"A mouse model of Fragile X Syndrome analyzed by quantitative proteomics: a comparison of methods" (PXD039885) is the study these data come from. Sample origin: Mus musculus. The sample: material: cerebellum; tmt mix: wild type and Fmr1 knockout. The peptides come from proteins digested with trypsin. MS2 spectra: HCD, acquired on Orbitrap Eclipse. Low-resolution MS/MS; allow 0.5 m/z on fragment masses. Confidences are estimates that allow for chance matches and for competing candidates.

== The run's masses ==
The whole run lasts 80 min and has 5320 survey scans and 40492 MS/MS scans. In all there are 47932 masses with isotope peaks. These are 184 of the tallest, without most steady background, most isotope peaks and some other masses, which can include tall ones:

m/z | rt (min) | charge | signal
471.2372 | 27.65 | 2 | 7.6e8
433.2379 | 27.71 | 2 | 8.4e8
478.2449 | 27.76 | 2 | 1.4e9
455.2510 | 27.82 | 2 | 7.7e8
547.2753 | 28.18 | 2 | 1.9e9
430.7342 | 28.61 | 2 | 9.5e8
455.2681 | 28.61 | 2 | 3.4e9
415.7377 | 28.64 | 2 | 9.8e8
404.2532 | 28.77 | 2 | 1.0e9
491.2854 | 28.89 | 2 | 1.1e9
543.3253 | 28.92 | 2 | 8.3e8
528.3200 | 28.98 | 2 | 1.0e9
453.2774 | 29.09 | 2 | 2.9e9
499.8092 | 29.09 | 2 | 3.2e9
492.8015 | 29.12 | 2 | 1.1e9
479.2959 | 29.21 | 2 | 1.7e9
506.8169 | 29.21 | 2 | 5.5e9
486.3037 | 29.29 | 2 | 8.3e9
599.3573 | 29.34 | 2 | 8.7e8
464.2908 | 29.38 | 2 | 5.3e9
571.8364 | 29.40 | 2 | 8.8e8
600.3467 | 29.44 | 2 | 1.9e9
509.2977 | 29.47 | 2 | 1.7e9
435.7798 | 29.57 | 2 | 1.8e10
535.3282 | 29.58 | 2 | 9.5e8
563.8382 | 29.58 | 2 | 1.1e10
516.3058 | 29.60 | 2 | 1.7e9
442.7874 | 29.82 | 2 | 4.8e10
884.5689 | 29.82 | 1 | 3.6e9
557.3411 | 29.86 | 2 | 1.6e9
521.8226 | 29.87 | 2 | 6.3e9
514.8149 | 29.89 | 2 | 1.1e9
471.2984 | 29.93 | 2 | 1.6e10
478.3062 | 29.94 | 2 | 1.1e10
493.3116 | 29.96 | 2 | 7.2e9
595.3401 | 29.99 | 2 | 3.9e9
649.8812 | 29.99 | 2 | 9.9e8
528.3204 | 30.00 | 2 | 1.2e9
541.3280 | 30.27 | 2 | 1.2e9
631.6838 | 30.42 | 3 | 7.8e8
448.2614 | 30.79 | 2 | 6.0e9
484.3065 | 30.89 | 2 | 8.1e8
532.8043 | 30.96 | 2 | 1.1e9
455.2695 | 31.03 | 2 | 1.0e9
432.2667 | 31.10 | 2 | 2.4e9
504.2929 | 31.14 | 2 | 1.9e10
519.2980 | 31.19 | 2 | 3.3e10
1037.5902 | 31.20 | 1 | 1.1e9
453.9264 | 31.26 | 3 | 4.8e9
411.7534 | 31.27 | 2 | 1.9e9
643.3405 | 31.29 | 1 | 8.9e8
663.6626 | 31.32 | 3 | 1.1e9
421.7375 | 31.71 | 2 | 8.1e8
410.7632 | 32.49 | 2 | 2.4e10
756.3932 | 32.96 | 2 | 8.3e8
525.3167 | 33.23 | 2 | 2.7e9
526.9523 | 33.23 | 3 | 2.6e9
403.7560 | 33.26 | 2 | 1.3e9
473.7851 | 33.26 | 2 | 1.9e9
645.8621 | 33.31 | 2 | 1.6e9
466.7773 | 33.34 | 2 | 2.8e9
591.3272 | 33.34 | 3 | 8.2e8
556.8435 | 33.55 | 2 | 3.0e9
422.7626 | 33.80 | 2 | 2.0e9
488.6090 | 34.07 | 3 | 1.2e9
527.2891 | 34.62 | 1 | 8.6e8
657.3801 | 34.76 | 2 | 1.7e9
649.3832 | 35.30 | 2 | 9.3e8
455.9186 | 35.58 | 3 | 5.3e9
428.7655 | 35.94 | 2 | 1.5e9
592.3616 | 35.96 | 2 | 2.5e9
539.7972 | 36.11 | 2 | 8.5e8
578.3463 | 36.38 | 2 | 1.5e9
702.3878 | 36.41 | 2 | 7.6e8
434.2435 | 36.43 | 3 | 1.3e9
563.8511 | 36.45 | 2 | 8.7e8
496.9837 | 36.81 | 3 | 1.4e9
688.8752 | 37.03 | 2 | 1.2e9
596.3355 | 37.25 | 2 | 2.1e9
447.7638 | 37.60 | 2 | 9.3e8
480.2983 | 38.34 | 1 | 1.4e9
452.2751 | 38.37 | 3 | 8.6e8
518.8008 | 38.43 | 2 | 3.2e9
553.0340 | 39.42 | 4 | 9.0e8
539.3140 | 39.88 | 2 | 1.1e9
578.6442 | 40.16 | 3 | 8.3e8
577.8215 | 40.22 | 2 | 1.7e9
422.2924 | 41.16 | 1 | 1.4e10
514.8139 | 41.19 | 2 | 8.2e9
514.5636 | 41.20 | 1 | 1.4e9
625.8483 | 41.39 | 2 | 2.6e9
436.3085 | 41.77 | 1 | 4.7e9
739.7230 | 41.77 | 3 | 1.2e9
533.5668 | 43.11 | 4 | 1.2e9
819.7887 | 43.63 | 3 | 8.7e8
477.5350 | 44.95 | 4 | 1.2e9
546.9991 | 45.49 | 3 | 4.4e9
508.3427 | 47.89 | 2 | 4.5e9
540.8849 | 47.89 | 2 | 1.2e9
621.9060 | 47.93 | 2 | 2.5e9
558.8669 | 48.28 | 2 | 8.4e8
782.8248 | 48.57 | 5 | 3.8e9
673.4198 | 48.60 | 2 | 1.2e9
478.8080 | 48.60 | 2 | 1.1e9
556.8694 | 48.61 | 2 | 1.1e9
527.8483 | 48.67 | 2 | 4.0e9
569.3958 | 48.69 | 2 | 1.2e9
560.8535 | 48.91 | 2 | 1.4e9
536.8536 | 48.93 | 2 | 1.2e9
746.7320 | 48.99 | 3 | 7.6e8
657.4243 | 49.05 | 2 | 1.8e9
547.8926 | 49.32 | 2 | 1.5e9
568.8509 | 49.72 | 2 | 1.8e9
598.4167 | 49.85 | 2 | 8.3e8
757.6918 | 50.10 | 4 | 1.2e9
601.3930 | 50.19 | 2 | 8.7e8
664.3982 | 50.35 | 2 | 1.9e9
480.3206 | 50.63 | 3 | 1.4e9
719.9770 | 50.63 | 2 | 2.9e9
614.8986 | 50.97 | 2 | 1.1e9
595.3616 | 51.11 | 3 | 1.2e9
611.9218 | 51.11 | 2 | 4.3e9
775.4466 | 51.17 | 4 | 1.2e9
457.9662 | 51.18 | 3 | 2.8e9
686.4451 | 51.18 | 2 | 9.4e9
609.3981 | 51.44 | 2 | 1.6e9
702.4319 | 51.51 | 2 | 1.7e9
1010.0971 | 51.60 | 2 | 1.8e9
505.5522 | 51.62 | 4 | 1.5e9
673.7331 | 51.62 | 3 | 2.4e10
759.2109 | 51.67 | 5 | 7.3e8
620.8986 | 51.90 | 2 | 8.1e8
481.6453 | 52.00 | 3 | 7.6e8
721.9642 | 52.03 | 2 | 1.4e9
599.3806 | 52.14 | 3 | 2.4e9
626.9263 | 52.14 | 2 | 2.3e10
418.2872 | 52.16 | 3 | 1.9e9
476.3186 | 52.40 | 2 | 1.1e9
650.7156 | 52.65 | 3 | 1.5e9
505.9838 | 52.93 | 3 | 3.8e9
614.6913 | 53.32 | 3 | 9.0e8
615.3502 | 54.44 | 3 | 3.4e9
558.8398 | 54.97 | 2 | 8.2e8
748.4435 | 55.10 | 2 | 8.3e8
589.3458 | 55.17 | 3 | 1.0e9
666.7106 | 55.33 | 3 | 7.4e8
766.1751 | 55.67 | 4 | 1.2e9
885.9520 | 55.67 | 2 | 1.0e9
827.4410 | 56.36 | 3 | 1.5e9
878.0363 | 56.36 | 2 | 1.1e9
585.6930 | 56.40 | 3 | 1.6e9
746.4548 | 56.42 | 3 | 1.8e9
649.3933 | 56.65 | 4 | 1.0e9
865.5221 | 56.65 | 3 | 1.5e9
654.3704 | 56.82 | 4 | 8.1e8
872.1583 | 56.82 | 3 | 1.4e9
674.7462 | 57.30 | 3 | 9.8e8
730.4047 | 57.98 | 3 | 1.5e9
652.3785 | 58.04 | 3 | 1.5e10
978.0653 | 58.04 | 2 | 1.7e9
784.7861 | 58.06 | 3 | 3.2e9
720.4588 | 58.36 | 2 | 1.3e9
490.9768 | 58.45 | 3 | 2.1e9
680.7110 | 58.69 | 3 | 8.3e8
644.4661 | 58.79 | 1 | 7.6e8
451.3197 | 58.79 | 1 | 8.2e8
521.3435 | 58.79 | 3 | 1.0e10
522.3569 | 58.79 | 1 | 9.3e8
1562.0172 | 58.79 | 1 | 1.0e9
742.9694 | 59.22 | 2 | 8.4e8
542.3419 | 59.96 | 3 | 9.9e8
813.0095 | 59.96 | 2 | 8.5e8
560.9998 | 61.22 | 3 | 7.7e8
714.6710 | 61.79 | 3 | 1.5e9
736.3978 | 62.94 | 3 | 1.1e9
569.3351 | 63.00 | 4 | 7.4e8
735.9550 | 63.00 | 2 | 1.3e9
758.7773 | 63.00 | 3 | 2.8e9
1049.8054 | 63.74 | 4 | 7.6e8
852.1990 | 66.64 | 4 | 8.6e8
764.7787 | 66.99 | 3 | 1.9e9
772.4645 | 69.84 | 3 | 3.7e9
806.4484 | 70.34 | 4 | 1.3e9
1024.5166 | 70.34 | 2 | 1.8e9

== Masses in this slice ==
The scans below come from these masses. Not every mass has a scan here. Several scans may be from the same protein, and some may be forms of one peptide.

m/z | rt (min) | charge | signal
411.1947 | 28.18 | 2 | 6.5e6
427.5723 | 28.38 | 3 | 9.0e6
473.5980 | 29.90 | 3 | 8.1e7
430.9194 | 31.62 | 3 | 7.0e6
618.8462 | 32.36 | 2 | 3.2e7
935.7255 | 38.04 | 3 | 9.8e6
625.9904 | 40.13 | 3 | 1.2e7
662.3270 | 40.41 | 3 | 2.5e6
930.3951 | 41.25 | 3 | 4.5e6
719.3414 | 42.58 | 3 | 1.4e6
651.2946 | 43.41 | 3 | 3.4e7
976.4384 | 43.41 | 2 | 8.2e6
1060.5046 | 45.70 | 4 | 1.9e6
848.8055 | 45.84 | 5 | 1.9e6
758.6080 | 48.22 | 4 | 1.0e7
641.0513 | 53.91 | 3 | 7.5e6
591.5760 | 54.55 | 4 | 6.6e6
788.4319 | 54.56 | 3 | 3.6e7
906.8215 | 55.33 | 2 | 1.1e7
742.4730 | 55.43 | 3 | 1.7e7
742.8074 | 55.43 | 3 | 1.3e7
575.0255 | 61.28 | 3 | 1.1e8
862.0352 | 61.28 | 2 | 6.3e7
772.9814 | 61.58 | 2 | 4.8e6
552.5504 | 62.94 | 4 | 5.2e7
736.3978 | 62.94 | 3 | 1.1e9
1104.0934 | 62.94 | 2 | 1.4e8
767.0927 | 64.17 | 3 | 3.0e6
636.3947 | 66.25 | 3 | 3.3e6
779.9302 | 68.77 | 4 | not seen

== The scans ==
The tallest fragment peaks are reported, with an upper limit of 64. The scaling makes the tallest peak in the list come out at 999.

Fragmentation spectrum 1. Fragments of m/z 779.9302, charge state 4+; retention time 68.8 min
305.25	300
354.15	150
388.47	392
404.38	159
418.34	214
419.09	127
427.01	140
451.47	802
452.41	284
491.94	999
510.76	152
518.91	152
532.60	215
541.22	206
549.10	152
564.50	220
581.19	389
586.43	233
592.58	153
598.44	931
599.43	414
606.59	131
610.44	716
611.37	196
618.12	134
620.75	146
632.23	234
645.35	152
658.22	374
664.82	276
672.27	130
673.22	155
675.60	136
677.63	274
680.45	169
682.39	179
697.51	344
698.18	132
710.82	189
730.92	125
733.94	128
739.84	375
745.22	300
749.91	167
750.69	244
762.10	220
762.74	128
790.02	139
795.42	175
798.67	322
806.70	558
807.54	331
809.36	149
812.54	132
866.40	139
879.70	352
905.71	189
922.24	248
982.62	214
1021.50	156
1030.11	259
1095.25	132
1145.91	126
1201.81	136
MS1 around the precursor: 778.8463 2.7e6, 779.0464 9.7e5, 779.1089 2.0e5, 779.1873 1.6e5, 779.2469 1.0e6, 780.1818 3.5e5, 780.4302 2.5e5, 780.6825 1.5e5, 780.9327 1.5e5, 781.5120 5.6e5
Peaks accounted for: y(1) (451.47); y(1)+i (452.41); y(2) (598.44); y(2)+i (599.43); b(3) (610.44); b(3)+i (611.37); y(9)^2 or y(3)-NH3 (680.45); y(3) (697.51); y(4) (798.67); b(10)^2 (879.70); b(6) (982.62); b(13)^2 (1030.11); y(7) (1145.91); b(16)-H2O^2 (1201.81)
Top hit: [TMTpro]-GM[Oxidation]TENEVEDK[TMTpro]LTSFITVFK[TMTpro] - 0.99

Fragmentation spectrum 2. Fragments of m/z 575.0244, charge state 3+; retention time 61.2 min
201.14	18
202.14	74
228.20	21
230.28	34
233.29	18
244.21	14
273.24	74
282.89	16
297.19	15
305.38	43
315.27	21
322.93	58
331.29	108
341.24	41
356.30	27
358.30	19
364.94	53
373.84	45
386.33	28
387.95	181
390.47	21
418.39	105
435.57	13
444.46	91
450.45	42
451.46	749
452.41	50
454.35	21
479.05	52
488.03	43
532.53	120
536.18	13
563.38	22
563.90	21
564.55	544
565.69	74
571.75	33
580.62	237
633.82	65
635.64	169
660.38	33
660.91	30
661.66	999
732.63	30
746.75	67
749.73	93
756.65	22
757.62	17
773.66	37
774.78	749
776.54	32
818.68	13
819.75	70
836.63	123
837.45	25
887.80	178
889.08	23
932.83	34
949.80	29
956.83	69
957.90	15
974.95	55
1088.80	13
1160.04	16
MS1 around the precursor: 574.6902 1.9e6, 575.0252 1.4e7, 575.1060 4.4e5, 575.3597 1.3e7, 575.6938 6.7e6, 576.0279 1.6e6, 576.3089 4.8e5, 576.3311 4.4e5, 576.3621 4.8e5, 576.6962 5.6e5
Peaks accounted for: b(3)^2 (331.29); b(4)^2 (387.95); a(1) (390.47); b(1) (418.39); b(5)^2 (444.46); y(1) (451.46); y(1)+i (452.41); b(6)^2 (488.03); b(2) (532.53); y(2) (564.55); y(2)+i (565.69); b(8)^2 (580.62); y(3) (635.64); b(3) (661.66); y(4)-NH3 (732.63); y(4) (749.73); b(4)-H2O (756.65); b(4) (774.78); y(5) (836.63); y(5)+i (837.45); b(5) (887.80); y(6) (949.80); b(6)-H2O (956.83); b(6)-H2O+i (957.90); b(6) (974.95); b(7) (1088.80)
Top hit: [TMTpro]-INEILSNALK[TMTpro] - 0.99

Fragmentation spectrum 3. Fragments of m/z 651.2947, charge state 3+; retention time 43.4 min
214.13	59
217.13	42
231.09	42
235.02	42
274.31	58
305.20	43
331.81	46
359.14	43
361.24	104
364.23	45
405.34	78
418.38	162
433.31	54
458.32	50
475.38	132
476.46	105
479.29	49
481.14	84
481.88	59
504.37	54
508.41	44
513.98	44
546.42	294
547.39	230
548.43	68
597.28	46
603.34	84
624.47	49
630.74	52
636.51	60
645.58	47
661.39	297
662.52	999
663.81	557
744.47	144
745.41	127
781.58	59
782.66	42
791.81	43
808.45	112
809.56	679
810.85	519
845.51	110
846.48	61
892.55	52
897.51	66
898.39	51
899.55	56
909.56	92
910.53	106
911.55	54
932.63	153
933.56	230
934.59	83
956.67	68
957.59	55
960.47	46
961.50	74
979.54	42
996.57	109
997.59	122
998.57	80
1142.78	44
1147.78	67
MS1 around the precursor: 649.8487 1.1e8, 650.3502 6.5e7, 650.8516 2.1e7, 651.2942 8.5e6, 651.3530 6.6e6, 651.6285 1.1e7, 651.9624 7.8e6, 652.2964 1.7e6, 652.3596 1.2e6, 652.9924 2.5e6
Peaks accounted for: y(3) (361.24); b(1) (418.38); y(4)-NH3 (458.32); y(4) (475.38); y(5) (546.42); y(6) (661.39); b(3) (662.52); a(4) (781.58); y(7) (808.45); b(4) (809.56); y(8) (909.56); b(5) (956.67); y(9)-NH3 (979.54); y(9) (996.57)
Top hit: [TMTpro]-LEDFM[Oxidation]STM[Oxidation]DANGER - 0.99

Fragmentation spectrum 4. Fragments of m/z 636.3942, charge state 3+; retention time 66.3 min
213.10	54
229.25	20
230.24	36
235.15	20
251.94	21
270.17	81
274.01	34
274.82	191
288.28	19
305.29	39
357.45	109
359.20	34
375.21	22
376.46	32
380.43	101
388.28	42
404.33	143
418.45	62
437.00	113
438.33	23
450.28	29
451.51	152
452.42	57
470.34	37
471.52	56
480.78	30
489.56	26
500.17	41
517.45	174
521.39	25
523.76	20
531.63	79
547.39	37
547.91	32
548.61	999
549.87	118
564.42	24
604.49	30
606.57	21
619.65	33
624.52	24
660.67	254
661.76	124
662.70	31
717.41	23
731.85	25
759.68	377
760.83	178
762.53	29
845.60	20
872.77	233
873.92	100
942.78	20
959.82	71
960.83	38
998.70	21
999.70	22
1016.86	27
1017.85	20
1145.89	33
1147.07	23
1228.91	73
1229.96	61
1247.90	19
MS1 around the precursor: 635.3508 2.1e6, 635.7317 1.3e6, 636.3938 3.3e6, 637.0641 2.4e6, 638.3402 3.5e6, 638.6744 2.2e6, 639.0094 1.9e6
Peaks accounted for: y(2)^2 (274.82); b(4)^2 (380.43); b(1) (418.45); b(5)^2 (437.00); y(1) (451.51); y(1)+i (452.42); b(6)-H2O^2 (471.52); y(2) (548.61); b(3) (660.67); b(4) (759.68); b(4)+i (760.83); b(5) (872.77); b(5)+i (873.92); b(6) (959.82); b(6)+i (960.83); b(7) (1016.86); b(7)+i (1017.85); b(8) (1145.89); b(8)+i (1147.07); b(9)-H2O (1228.91); y(9) (1247.90)
Top hit: [TMTpro]-LLEVLSGETLPK[TMTpro] - 0.99

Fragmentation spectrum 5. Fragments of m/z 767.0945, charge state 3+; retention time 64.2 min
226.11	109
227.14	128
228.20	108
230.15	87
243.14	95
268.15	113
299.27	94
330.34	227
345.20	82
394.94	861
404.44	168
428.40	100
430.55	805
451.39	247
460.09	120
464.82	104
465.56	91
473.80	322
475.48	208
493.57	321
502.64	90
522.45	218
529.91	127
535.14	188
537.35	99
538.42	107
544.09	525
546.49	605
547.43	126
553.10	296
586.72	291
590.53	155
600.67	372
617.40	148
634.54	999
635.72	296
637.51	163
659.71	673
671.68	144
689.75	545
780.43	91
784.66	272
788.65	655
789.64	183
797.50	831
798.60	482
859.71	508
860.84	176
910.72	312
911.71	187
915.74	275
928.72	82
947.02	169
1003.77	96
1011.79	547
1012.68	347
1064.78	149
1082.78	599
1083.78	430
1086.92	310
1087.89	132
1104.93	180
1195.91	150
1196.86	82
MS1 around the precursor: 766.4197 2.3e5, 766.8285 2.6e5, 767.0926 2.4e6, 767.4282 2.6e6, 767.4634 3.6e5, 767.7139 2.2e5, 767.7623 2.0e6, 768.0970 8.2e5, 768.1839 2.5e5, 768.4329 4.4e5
Peaks accounted for: b(1) (404.44); b(2) (475.48); y(5) (537.35); b(3) (546.49); b(3)+i (547.43); b(10)-H2O^2 (600.67); y(6) (634.54); y(6)+i (635.72); b(4) (659.71); b(5) (788.65); b(5)+i (789.64); y(7) (797.50); y(7)+i (798.60); b(6) (859.71); b(6)+i (860.84); y(8) (910.72); y(8)+i (911.71); b(7)-H2O (928.72); b(8) (1003.77); y(9) (1011.79); y(9)+i (1012.68); y(10)-H2O (1064.78); y(10) (1082.78); y(10)+i (1083.78); b(9) (1104.93); y(11) (1195.91); y(11)+i (1196.86)
Top hit: [TMTpro]-VAALEASGTLATLYPGAFSR - 0.99

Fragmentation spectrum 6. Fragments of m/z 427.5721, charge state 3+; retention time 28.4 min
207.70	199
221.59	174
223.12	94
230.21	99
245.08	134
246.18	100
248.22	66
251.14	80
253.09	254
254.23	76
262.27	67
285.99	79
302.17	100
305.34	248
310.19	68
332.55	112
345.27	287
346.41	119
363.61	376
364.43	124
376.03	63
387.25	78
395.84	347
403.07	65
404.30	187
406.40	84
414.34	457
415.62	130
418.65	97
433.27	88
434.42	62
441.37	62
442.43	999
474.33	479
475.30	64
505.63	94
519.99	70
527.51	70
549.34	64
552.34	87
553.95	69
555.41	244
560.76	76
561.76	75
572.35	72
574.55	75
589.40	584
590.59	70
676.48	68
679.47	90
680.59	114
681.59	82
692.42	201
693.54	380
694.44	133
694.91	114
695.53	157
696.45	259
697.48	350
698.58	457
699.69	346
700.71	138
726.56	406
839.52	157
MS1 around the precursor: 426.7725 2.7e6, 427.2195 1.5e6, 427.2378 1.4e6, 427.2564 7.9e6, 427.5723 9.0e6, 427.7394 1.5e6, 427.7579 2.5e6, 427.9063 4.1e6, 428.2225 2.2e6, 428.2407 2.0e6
Peaks accounted for: y(3) (345.27); y(6)^2 (363.61); b(4)^2 (404.30); a(1) (414.34); b(1) (442.43); y(4) (474.33); y(4)+i (475.30); a(2) (527.51); b(7)^2 (553.95); b(2) (555.41); y(5)-NH3 (572.35); y(5) (589.40); y(5)+i (590.59); b(3) (692.42); y(6) (726.56); y(7) (839.52)
Top hit: [TMTpro]-HIHDEGLR - 0.98

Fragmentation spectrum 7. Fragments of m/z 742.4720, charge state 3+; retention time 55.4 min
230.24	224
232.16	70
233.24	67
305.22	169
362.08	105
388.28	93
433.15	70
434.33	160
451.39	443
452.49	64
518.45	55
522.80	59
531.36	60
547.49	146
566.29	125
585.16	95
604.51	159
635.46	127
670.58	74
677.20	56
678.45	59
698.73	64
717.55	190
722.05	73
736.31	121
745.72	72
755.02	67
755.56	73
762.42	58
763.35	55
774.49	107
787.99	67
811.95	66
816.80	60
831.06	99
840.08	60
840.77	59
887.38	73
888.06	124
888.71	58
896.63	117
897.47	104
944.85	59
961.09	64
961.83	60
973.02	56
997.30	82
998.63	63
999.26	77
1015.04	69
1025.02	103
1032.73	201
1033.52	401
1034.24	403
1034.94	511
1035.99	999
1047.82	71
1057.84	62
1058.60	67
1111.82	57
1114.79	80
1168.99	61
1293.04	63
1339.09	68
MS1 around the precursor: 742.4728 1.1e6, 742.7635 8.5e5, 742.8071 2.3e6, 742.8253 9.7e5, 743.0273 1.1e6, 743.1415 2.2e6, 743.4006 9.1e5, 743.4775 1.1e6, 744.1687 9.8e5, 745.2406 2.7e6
Peaks accounted for: b(1) (434.33); y(1) (451.39); y(1)+i (452.49); b(2) (547.49); y(2) (566.29); y(5)^2 (585.16); b(3) (604.51); b(4) (717.55); y(9)^2 (755.02); b(5) (774.49); y(11)^2 (840.08); y(12)^2 (896.63); y(3) (998.63); b(8) (1057.84); y(4) (1111.82); b(9) (1114.79); y(5) (1168.99); y(7) (1339.09)
Top hit: [TMTpro]-ELGLGLGLGLK[TMTpro]DK[TMTpro] - 0.99

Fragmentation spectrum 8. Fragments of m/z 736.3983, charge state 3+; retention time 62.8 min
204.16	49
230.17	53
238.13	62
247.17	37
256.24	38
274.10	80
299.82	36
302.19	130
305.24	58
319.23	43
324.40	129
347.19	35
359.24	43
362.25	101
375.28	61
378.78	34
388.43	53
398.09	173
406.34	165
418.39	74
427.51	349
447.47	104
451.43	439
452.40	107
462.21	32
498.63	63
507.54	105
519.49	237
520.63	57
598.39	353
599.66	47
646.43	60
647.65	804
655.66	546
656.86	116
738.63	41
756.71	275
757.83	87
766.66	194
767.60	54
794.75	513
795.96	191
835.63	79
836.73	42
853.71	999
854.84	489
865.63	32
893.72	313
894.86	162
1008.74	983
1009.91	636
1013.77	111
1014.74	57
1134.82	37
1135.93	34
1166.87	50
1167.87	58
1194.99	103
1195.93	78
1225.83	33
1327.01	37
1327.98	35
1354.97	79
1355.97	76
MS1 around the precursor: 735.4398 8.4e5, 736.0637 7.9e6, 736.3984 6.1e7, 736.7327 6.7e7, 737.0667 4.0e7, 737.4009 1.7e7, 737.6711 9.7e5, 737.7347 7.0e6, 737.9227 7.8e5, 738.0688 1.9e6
Peaks accounted for: b(3)^2 (324.40); b(4)^2 (398.09); b(1) (406.34); y(5)^2 (427.51); b(5)^2 (447.47); y(1) (451.43); y(1)+i (452.40); y(6)^2 (507.54); b(2) (519.49); b(2)+i (520.63); b(3) (647.65); y(3) (655.66); y(3)+i (656.86); y(4)-H2O (738.63); y(4) (756.71); y(4)+i (757.83); a(4) (766.66); b(4) (794.75); y(5)-H2O (835.63); y(5)-H2O+i (836.73); y(5) (853.71); y(5)+i (854.84); b(5) (893.72); b(5)+i (894.86); b(6) (1008.74); b(6)+i (1009.91); y(6) (1013.77); y(6)+i (1014.74); b(7) (1194.99); b(7)+i (1195.93); b(8) (1354.97); b(8)+i (1355.97)
Top hit: [TMTpro]-TIQFVDWC[Carbamidomethyl]PTGFK[TMTpro] - 0.99

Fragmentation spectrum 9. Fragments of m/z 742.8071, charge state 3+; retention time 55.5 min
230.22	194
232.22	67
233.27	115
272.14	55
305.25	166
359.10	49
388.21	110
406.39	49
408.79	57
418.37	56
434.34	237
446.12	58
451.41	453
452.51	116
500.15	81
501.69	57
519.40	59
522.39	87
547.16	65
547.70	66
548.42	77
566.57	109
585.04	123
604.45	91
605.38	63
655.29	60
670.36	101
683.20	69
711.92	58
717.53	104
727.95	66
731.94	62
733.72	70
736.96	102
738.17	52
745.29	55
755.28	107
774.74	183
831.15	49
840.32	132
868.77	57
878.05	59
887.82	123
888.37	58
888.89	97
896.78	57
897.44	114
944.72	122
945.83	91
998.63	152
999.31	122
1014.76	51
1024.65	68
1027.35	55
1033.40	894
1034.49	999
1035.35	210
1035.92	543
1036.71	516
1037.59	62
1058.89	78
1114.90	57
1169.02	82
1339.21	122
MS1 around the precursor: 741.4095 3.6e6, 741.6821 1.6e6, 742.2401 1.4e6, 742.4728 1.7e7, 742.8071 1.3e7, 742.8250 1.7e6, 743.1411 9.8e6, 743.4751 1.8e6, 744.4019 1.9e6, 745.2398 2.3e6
Peaks accounted for: a(1) (406.39); b(1) (434.34); y(1) (451.41); y(1)+i (452.51); y(3)^2 (500.15); a(2) (519.40); y(2)-H2O (548.42); y(2) (566.57); y(5)^2 (585.04); b(3) (604.45); y(7)^2 (670.36); b(4) (717.53); prec-H2O^3 (736.96); y(9)^2 (755.28); b(5) (774.74); y(11)^2 (840.32); b(6) or y(12)-H2O^2 (887.82); y(12)^2 (896.78); b(7) (944.72); b(7)+i (945.83); y(3) (998.63); b(9) (1114.90); y(5) (1169.02); y(7) (1339.21)
Top hit: [TMTpro]-ELGLGLGLGLK[TMTpro]DK[TMTpro] selected as M+1 - 0.99

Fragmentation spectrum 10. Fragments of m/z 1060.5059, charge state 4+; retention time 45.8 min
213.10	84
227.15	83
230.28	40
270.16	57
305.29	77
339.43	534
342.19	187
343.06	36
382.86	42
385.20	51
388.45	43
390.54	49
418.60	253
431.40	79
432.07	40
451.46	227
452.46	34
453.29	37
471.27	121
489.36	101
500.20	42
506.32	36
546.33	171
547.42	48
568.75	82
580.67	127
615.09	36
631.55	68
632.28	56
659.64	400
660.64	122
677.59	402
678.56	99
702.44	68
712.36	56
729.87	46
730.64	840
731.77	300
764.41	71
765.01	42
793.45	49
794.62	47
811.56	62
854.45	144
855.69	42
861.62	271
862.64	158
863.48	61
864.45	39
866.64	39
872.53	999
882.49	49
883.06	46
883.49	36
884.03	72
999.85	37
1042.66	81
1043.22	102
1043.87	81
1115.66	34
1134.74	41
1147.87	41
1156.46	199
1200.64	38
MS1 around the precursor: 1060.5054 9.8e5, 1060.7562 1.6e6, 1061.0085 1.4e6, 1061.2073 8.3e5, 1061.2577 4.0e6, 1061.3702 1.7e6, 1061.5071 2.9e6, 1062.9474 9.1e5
Peaks accounted for: y(3)^2 (339.43); y(4)^2 (382.86); a(1) (390.54); b(1) (418.60); y(5)^2 (431.40); y(1) (451.46); y(1)+i (452.46); b(2) (489.36); b(3) (546.33); b(3)+i (547.42); y(2) (580.67); b(4) (659.64); b(4)+i (660.64); y(3) (677.59); y(3)+i (678.56); b(5) (730.64); b(5)+i (731.77); y(5) (861.62); y(5)+i (862.64); b(7)-H2O (866.64); b(8) (999.85); y(17)^2 or y(26)^3 (1042.66); y(8) (1147.87)
Top hit: [TMTpro]-LAGLAPGDDDDDPDEEPEPEDPRAPSSQSAPSPEK[TMTpro] - 0.90

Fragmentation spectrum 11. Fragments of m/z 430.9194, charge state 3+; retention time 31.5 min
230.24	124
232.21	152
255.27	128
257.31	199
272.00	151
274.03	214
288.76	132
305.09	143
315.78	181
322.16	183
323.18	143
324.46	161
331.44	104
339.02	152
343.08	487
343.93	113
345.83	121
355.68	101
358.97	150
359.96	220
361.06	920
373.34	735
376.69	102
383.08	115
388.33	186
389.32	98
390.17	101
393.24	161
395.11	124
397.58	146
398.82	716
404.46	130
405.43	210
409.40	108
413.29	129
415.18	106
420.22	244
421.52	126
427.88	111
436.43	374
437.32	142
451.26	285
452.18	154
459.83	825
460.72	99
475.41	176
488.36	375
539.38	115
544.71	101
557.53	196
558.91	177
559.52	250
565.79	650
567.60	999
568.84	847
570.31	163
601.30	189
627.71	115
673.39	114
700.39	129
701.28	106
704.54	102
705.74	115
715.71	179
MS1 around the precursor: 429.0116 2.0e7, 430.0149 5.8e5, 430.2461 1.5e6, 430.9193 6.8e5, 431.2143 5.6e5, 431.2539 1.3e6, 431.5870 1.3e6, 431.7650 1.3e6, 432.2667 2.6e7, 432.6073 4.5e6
Peaks accounted for: y(3) (373.34); b(1) (420.22); y(7)^2 (436.43); b(5)^2 (459.83); y(4) (488.36); b(7)^2 (558.91); y(5) (601.30)
Top hit: [TMTpro]-DRNLDVVR - 0.99

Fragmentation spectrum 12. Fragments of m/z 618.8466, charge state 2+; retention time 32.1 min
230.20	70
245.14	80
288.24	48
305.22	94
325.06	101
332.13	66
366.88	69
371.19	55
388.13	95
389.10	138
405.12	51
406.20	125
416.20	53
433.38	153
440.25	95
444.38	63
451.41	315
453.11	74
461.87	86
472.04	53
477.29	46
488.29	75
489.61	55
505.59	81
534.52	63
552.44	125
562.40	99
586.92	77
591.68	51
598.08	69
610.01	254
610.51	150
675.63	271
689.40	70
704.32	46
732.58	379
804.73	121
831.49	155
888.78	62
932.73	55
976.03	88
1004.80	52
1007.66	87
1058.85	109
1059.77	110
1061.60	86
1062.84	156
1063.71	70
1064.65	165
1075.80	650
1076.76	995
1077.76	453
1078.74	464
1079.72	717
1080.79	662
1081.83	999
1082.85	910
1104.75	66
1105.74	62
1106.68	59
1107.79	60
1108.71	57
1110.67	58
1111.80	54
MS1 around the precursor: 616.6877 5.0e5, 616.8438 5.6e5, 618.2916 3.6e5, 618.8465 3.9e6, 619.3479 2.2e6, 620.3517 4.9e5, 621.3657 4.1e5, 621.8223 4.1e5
Peaks accounted for: y(2)-NH3 (245.14); y(4) (406.20); b(1) (433.38); y(5)-NH3 (488.29); y(5) (505.59); a(2) (534.52); b(2) (562.40); prec-H2O^2 (610.01); y(7) (675.63); b(4) (732.58); y(8) (804.73); b(5) (831.49); b(6) (888.78); b(8) (1062.84); b(8)+i (1063.71)
Top hit: [TMTpro]-QEGIVGSSR - 0.99

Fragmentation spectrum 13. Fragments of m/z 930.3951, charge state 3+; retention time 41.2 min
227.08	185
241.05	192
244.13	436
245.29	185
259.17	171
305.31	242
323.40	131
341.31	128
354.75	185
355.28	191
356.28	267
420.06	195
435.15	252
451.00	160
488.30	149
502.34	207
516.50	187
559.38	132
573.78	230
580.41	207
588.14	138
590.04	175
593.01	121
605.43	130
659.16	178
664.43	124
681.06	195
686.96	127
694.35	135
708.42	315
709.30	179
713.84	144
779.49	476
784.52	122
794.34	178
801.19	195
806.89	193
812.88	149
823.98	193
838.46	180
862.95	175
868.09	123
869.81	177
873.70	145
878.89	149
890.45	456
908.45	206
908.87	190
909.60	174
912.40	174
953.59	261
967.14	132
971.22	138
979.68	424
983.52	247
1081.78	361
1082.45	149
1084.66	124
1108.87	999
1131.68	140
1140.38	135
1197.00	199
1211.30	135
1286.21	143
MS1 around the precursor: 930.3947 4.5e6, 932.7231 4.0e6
Peaks accounted for: y(3) (435.15); b(2) (580.41); y(6) (708.42); y(6)+i (709.30); y(7) (779.49); b(4) (838.46); y(8)-H2O (890.45); y(8) (908.45); b(5) (953.59); y(9) (979.68); b(6) (1081.78); y(10) (1108.87)
Top hit: [TMTpro]-M[Oxidation]QEEDQEEDQVEAEASADEMR - 0.99

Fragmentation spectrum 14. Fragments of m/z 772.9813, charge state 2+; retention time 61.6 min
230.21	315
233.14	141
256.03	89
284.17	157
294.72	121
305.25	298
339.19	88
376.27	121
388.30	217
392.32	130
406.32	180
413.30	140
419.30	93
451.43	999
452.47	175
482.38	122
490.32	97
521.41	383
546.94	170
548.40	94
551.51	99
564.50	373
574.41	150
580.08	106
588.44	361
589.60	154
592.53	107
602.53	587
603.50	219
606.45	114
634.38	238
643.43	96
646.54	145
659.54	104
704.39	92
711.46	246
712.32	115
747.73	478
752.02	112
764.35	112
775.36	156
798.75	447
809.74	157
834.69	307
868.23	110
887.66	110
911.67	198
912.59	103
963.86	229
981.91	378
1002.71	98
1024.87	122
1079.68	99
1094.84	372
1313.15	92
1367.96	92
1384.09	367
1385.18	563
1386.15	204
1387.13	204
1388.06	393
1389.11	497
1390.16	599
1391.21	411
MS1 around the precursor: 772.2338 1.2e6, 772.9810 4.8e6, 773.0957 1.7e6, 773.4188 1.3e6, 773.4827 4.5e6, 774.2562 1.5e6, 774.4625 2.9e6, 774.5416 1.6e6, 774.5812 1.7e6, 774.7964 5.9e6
Peaks accounted for: b(1) (392.32); y(1) (451.43); y(1)+i (452.47); b(2) (521.41); y(2) (564.50); a(3) (606.45); b(3) (634.38); y(3) (711.46); y(3)+i (712.32); b(4) (747.73); prec-H2O^2 (764.35); y(4) (798.75); b(5) (834.69); y(5) (911.67); y(5)+i (912.59); b(6) (981.91); y(6) (1024.87); b(7) (1094.84)
Top hit: [TMTpro]-SELLSFIK[TMTpro] - 0.99

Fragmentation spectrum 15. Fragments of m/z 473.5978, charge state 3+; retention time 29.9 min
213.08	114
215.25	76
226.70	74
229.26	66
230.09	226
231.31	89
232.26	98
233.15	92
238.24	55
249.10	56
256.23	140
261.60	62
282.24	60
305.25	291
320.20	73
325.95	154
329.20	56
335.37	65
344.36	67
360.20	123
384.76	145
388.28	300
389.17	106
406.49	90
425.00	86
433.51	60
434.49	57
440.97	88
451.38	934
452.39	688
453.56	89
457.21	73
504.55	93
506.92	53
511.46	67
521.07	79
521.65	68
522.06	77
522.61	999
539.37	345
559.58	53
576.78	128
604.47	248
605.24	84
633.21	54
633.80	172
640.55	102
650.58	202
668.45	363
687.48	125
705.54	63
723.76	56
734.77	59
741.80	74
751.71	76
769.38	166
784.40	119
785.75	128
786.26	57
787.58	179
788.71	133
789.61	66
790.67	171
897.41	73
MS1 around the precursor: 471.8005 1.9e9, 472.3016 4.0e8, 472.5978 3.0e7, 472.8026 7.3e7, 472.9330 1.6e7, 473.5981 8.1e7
Peaks accounted for: y(1)-H2O (433.51); y(5)^2 (440.97); y(1) (451.38); y(2)-H2O (504.55); a(2) (511.46); y(2) (522.61); b(2) (539.37); y(3) (650.58); b(3) (668.45); y(4) (751.71); b(4) (769.38); b(5) (897.41)
Top hit: [TMTpro]-M[Oxidation]SETQAK[TMTpro] - 0.99

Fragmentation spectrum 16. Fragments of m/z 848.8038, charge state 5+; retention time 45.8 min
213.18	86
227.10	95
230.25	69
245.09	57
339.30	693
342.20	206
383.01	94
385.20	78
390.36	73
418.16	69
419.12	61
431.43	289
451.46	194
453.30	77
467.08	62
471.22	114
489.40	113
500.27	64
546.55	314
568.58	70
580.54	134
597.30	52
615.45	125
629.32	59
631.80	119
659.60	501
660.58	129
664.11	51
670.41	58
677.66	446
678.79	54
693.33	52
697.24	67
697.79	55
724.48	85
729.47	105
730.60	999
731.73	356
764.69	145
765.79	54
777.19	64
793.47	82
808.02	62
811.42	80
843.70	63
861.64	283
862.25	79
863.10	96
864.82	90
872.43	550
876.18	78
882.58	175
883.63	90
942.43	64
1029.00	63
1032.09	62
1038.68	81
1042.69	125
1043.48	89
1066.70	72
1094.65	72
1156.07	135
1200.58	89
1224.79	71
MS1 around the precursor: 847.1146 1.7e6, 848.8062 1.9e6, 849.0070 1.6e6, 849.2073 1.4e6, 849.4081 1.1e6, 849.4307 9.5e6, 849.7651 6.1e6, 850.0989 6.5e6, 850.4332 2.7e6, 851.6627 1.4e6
Peaks accounted for: y(3)^2 (339.30); y(4)^2 (383.01); a(1) (390.36); y(5)^2 (431.43); y(1) (451.46); y(6)^2 (467.08); b(2) (489.40); b(3) (546.55); y(2) (580.54); b(10)^2 (615.45); b(4) (659.60); y(3) (677.66); y(3)+i (678.79); b(5) (730.60); b(5)+i (731.73); y(4) (764.69); y(4)+i (765.79); y(5)-H2O (843.70); y(5) (861.64); y(14)^2 (872.43); y(17)^2 (1042.69); y(19)^2 (1156.07)
Top hit: [TMTpro]-LAGLAPGDDDDDPDEEPEPEDPRAPSSQSAPSPEK[TMTpro] selected as M+1 - 0.50; else [TMTpro]-LAGLAPGDDDDDPDEEPEPEDPRAPSSQ[Deamidated]SAPSPEK[TMTpro] - 0.30

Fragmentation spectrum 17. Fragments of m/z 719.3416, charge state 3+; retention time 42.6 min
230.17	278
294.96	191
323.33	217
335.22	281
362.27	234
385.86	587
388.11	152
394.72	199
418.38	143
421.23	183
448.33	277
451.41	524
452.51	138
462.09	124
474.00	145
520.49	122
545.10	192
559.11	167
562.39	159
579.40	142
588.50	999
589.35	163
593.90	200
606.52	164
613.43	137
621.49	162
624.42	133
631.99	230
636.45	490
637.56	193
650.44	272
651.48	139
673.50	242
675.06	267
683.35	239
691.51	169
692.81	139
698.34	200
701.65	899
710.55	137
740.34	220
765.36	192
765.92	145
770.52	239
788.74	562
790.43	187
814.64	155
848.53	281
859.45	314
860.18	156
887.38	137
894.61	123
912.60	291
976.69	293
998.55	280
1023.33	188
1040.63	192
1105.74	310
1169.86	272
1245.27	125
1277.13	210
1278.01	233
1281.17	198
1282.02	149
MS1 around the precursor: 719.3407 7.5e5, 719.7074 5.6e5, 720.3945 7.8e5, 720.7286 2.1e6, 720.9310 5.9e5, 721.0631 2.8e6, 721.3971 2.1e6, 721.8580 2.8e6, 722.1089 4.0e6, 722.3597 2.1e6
Peaks accounted for: y(2) (335.22); b(1) (362.27); y(3) (448.33); b(8)^2 (559.11); y(4)-NH3 (562.39); y(4) (579.40); b(3) (588.50); b(3)+i (589.35); y(5) (636.45); y(5)+i (637.56); b(4) (701.65); y(6) (765.36); b(5)-H2O (770.52); b(5) (788.74); b(6) (859.45); y(7)-H2O (894.61); y(7) (912.60); y(8) (1040.63)
Top hit: [TMTpro]-GPELSAQEQM[Oxidation]EGMLC[Carbamidomethyl]R - 0.99

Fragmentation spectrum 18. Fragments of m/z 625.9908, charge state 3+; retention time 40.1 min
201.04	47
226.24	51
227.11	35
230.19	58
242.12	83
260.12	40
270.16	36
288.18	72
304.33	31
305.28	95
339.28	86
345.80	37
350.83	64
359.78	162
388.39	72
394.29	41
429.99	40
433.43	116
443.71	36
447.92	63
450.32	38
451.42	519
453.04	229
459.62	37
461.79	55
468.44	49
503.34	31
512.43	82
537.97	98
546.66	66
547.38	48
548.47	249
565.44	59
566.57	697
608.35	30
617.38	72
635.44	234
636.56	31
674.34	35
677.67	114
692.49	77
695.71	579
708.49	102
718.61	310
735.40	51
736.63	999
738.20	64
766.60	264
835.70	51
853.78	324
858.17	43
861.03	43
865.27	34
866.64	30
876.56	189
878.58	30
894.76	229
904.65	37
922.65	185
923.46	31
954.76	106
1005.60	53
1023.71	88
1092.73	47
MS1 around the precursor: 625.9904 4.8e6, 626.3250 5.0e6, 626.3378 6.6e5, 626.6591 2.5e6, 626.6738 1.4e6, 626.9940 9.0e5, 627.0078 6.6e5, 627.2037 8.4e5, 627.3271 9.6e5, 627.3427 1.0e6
Peaks accounted for: b(1) (433.43); y(1) (451.42); b(5)-H2O^2 (453.04); b(6)^2 (512.43); b(2) (548.47); y(2) (566.57); b(3) (635.44); b(3)+i (636.56); y(3)-H2O (677.67); y(3) (695.71); a(4) (708.49); b(4)-H2O (718.61); b(4) (736.63); y(4) (766.60); y(5) (853.78); b(5)-H2O (904.65); b(5) (922.65); b(5)+i (923.46); y(6) (954.76); b(6) (1023.71); b(7)-H2O (1092.73)
Top hit: [TMTpro]-QDSTWTSAEDK[TMTpro] - 0.99

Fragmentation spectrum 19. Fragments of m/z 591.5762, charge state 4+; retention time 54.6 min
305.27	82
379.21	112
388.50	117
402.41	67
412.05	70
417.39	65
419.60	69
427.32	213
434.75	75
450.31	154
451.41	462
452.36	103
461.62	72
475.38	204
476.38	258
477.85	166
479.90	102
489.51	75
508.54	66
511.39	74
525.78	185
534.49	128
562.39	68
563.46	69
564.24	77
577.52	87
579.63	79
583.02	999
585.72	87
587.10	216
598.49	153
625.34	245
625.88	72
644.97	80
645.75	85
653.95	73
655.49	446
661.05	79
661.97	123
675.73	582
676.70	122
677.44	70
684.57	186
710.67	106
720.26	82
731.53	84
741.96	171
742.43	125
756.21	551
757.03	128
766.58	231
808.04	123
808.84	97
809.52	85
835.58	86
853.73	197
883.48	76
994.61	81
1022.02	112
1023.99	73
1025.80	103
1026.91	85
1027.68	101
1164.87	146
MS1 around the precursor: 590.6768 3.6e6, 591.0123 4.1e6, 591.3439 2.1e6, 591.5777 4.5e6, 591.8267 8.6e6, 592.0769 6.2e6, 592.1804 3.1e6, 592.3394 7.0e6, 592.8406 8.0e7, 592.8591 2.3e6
Relative to scan 8, this peptide measures about 156.10 Da heavier. Recurring here: that scan's y(1), y(3), y(5) and y(5)^2. Shifted by that mass, divided by the ion's charge: that scan's b(1) to 562.39 (b(2) here), b(3)^2 to 402.41 (b(4)^2 here), b(6) to 1164.87 (b(7) here).
Peaks accounted for: b(4)^2 (402.41); y(5)^2 (427.32); y(1) (451.41); y(1)+i (452.36); b(1) (461.62); a(2) (534.49); b(2) (562.39); b(7)^2 (583.02); y(2) (598.49); y(3) (655.49); b(3) or b(8)^2 (675.73); b(9)^2 (756.21); y(5)-H2O (835.58); y(5) (853.73); b(12)^2 (883.48); b(7) (1164.87)
Top hit: [TMTpro]-RTIQFVDWC[Carbamidomethyl]PTGFK[TMTpro] - 0.99

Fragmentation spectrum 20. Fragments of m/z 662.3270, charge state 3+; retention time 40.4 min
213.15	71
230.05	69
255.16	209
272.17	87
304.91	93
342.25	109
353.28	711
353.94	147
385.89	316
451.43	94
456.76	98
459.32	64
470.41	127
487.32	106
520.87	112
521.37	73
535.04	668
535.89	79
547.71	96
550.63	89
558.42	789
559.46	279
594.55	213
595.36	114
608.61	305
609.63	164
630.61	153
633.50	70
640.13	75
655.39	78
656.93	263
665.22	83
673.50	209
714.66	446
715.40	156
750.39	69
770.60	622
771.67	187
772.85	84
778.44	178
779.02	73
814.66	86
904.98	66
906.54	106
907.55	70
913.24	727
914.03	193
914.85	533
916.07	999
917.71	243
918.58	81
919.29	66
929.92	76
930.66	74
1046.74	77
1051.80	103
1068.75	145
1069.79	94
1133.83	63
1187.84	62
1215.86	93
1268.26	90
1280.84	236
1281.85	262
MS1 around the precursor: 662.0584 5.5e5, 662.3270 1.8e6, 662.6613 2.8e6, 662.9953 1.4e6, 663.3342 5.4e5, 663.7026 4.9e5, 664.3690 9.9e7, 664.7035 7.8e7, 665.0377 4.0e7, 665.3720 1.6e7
Peaks accounted for: y(2) (272.17); b(3)^2 (353.28); y(8)^2 (385.89); y(9)^2 (459.32); b(5)^2 or y(5)-NH3 (470.41); y(5) (487.32); b(6)^2 (535.04); y(6) (558.42); y(6)+i (559.46); b(7)^2 (608.61); y(7) (673.50); b(9)^2 (714.66); y(8) (770.60); y(8)+i (771.67); b(11)^2 (778.44); y(9) (917.71); y(9)+i (918.58); y(10) (1046.74); b(6) (1068.75); b(6)+i (1069.79); y(11) (1133.83); b(7) (1215.86); y(12) (1280.84)
Top hit: [TMTpro]-REDFSEFPDAGASPR - 0.99

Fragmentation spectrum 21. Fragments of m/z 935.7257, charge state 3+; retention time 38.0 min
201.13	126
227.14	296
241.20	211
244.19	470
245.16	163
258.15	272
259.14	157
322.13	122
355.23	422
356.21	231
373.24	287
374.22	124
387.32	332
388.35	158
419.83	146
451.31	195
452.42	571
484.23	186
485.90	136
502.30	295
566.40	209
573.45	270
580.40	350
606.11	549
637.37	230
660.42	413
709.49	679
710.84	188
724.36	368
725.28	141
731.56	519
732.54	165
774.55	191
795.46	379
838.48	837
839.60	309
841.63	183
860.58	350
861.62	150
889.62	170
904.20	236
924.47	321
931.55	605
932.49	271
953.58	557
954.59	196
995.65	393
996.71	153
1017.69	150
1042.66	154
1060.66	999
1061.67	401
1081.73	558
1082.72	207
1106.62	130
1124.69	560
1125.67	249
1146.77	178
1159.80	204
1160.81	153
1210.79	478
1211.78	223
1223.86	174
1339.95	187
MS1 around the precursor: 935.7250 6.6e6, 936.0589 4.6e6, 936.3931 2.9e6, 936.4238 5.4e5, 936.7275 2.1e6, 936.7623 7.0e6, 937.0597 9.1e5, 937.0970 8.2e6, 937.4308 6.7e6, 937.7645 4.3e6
Compared with scan 13, this peptide measures about 15.99 Da heavier. The peaks in common include that scan's b(2), b(4), b(5) and b(6). Shifted by that mass: that scan's y(3) to 451.31, y(6) to 724.36, y(7) to 795.46, y(8) to 924.47, y(9) to 995.65.
Peaks accounted for: b(4)^2 (419.83); y(3) (451.31); b(1) (452.42); y(4) (566.40); b(2) (580.40); y(5) (637.37); b(3) (709.49); y(6) (724.36); y(6)+i (725.28); y(7) (795.46); b(4) (838.48); b(4)+i (839.60); b(11)^2 (841.63); y(8) (924.47); b(5) (953.58); b(5)+i (954.59); y(9) (995.65); y(9)+i (996.71); b(6) (1081.73); b(6)+i (1082.72); y(10)-H2O (1106.62); y(10) (1124.69); y(10)+i (1125.67); b(7) (1210.79); b(7)+i (1211.78)
Top hit: [TMTpro]-M[Oxidation]QEEDQEEDQVEAEASADEM[Oxidation]R - 0.99

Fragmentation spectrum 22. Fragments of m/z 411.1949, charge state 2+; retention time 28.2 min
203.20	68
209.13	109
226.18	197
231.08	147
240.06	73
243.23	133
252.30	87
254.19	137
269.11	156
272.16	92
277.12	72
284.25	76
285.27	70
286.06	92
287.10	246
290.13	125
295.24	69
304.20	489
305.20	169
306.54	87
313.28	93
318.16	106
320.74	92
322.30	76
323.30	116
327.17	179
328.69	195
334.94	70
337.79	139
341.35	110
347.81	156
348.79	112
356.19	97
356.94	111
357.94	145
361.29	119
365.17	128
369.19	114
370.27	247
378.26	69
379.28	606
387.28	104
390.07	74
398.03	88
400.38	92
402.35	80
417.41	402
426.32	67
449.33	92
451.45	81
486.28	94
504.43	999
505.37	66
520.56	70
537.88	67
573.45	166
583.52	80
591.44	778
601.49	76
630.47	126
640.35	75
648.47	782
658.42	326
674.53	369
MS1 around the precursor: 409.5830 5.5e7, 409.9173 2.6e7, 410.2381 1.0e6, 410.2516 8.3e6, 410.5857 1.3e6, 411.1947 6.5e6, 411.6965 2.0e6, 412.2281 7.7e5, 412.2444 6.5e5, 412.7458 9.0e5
Peaks accounted for: a(2) (203.20); b(2) (231.08); a(3) (290.13); y(2) (304.20); b(3) (318.16); b(4)-H2O (387.28); prec-H2O^2 (402.35); y(3) (417.41); y(4) (504.43); y(4)+i (505.37); y(5)-H2O (573.45); y(5) (591.44); y(6)-H2O (630.47); y(6) (648.47)
Top hit: [Acetyl]-MGSSIER - 0.85; else [Acetyl]-MGSSLER - 0.10

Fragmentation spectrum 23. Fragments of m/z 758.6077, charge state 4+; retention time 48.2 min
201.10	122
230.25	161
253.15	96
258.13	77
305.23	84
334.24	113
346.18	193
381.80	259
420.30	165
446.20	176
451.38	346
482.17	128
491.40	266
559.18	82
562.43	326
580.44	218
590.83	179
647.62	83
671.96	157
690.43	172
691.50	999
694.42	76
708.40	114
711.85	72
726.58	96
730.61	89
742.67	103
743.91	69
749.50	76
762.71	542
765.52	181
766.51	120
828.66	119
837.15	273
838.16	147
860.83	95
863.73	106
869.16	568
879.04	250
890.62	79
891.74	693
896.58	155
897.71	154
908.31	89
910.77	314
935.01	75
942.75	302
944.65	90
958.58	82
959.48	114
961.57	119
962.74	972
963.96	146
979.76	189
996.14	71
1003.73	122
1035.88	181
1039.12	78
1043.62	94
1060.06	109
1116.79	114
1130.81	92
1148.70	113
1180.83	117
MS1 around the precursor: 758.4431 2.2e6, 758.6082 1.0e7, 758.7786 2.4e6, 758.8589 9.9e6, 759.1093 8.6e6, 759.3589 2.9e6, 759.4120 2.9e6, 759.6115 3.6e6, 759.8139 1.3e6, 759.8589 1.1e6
Peaks accounted for: b(1) (420.30); y(1) (451.38); b(2) (491.40); b(3) (562.43); y(2) (580.44); y(8)^2 (647.62); b(4) (691.50); y(9)^2 (711.85); y(4) (765.52); y(12)^2 (869.16); y(5) (896.58); y(13)^2 (942.75); b(7)-H2O (944.65); b(7) (962.74); y(14)^2 (1035.88); y(6) (1043.62); b(8) (1148.70); y(7) (1180.83)
Top hit: [TMTpro]-DAAEAEAWM[Oxidation]GEQELHM[Oxidation]MGQEK[TMTpro] - 0.90; else [TMTpro]-DAAEAEAWM[Oxidation]GEQELHMM[Oxidation]GQEK[TMTpro] - 0.10

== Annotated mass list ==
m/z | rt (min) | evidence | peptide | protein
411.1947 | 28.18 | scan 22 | [Acetyl]-MGSSIER | Hnrnpm
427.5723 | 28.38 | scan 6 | [TMTpro]-HIHDEGLR | Cul2
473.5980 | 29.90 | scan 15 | [TMTpro]-M[Oxidation]SETQAK[TMTpro] | Bcas1
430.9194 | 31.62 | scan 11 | [TMTpro]-DRNLDVVR | Rbm42
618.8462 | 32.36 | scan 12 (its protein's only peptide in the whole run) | [TMTpro]-QEGIVGSSR | Clcn3 (rests on one peptide)
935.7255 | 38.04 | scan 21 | [TMTpro]-M[Oxidation]QEEDQEEDQVEAEASADEM[Oxidation]R | Camk4
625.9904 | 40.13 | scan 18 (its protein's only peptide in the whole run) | [TMTpro]-QDSTWTSAEDK[TMTpro] | Cr1l (rests on one peptide)
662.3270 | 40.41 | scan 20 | [TMTpro]-REDFSEFPDAGASPR | Camta2
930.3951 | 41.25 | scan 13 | [TMTpro]-M[Oxidation]QEEDQEEDQVEAEASADEMR | Camk4
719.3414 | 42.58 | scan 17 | [TMTpro]-GPELSAQEQM[Oxidation]EGMLC[Carbamidomethyl]R | Sptbn2
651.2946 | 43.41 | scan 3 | [TMTpro]-LEDFM[Oxidation]STM[Oxidation]DANGER | Sptbn2
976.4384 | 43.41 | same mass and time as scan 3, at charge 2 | [TMTpro]-LEDFM[Oxidation]STM[Oxidation]DANGER | Sptbn2
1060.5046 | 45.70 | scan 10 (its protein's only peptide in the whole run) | [TMTpro]-LAGLAPGDDDDDPDEEPEPEDPRAPSSQSAPSPEK[TMTpro] | Dhrs13 (rests on one peptide)
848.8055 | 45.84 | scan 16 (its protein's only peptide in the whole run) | [TMTpro]-LAGLAPGDDDDDPDEEPEPEDPRAPSSQSAPSPEK[TMTpro] selected as M+1 (uncertain) | Dhrs13 (rests on one peptide)
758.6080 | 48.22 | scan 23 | [TMTpro]-DAAEAEAWM[Oxidation]GEQELHM[Oxidation]MGQEK[TMTpro] (site uncertain) | Sptbn2
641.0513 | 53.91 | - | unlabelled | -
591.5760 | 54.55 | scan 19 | [TMTpro]-RTIQFVDWC[Carbamidomethyl]PTGFK[TMTpro] | Tuba1a (or a close relative)
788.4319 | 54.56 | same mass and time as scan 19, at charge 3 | [TMTpro]-RTIQFVDWC[Carbamidomethyl]PTGFK[TMTpro] | Tuba1a (or a close relative)
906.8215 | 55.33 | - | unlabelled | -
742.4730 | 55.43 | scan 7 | [TMTpro]-ELGLGLGLGLK[TMTpro]DK[TMTpro] | Rbm42
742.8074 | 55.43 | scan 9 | [TMTpro]-ELGLGLGLGLK[TMTpro]DK[TMTpro] selected as M+1 | Rbm42
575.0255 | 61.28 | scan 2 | [TMTpro]-INEILSNALK[TMTpro] | Hnrnpm
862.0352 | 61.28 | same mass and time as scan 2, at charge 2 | [TMTpro]-INEILSNALK[TMTpro] | Hnrnpm
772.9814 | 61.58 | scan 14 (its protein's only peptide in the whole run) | [TMTpro]-SELLSFIK[TMTpro] | Ints8 (rests on one peptide)
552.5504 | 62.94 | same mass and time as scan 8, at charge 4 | [TMTpro]-TIQFVDWC[Carbamidomethyl]PTGFK[TMTpro] | Tuba1a (or a close relative)
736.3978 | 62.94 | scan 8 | [TMTpro]-TIQFVDWC[Carbamidomethyl]PTGFK[TMTpro] | Tuba1a (or a close relative)
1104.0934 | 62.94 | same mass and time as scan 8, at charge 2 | [TMTpro]-TIQFVDWC[Carbamidomethyl]PTGFK[TMTpro] | Tuba1a (or a close relative)
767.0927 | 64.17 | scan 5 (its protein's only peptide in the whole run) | [TMTpro]-VAALEASGTLATLYPGAFSR | Mms19 (rests on one peptide)
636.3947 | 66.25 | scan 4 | [TMTpro]-LLEVLSGETLPK[TMTpro] | Sptbn2
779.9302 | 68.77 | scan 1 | [TMTpro]-GM[Oxidation]TENEVEDK[TMTpro]LTSFITVFK[TMTpro] | Cul2

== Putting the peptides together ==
- Scans 1 and 6: 2 peptides of Cullin-2 (Cul2, Q9D4H8). These scans cover residues 318-325 and 405-423 of its 745 residues.
- Scans 2 and 22: 2 peptides of Heterogeneous nuclear ribonucleoprotein M (Hnrnpm, Q9D0E1). These scans cover residues 371-380 and 449-455 of its 729 residues.
- Scans 3, 4, 17 and 23: 4 peptides of Spectrin beta chain (Sptbn2, Q68FG2). These scans cover residues 94-105, 1214-1227, 1596-1616 and 2212-2227 of its 2388 residues.
- Scans 7, 9 and 11: 2 peptides of RNA-binding protein 42 (Rbm42, Q91V81). These scans cover residues 234-246 and 459-466 of its 478 residues.
- Scans 8 and 19: 2 peptides of Tubulin alpha-1A chain (Tuba1a, P68369). These scans cover residues 339-352 of its 451 residues. Each could also come from a close relative.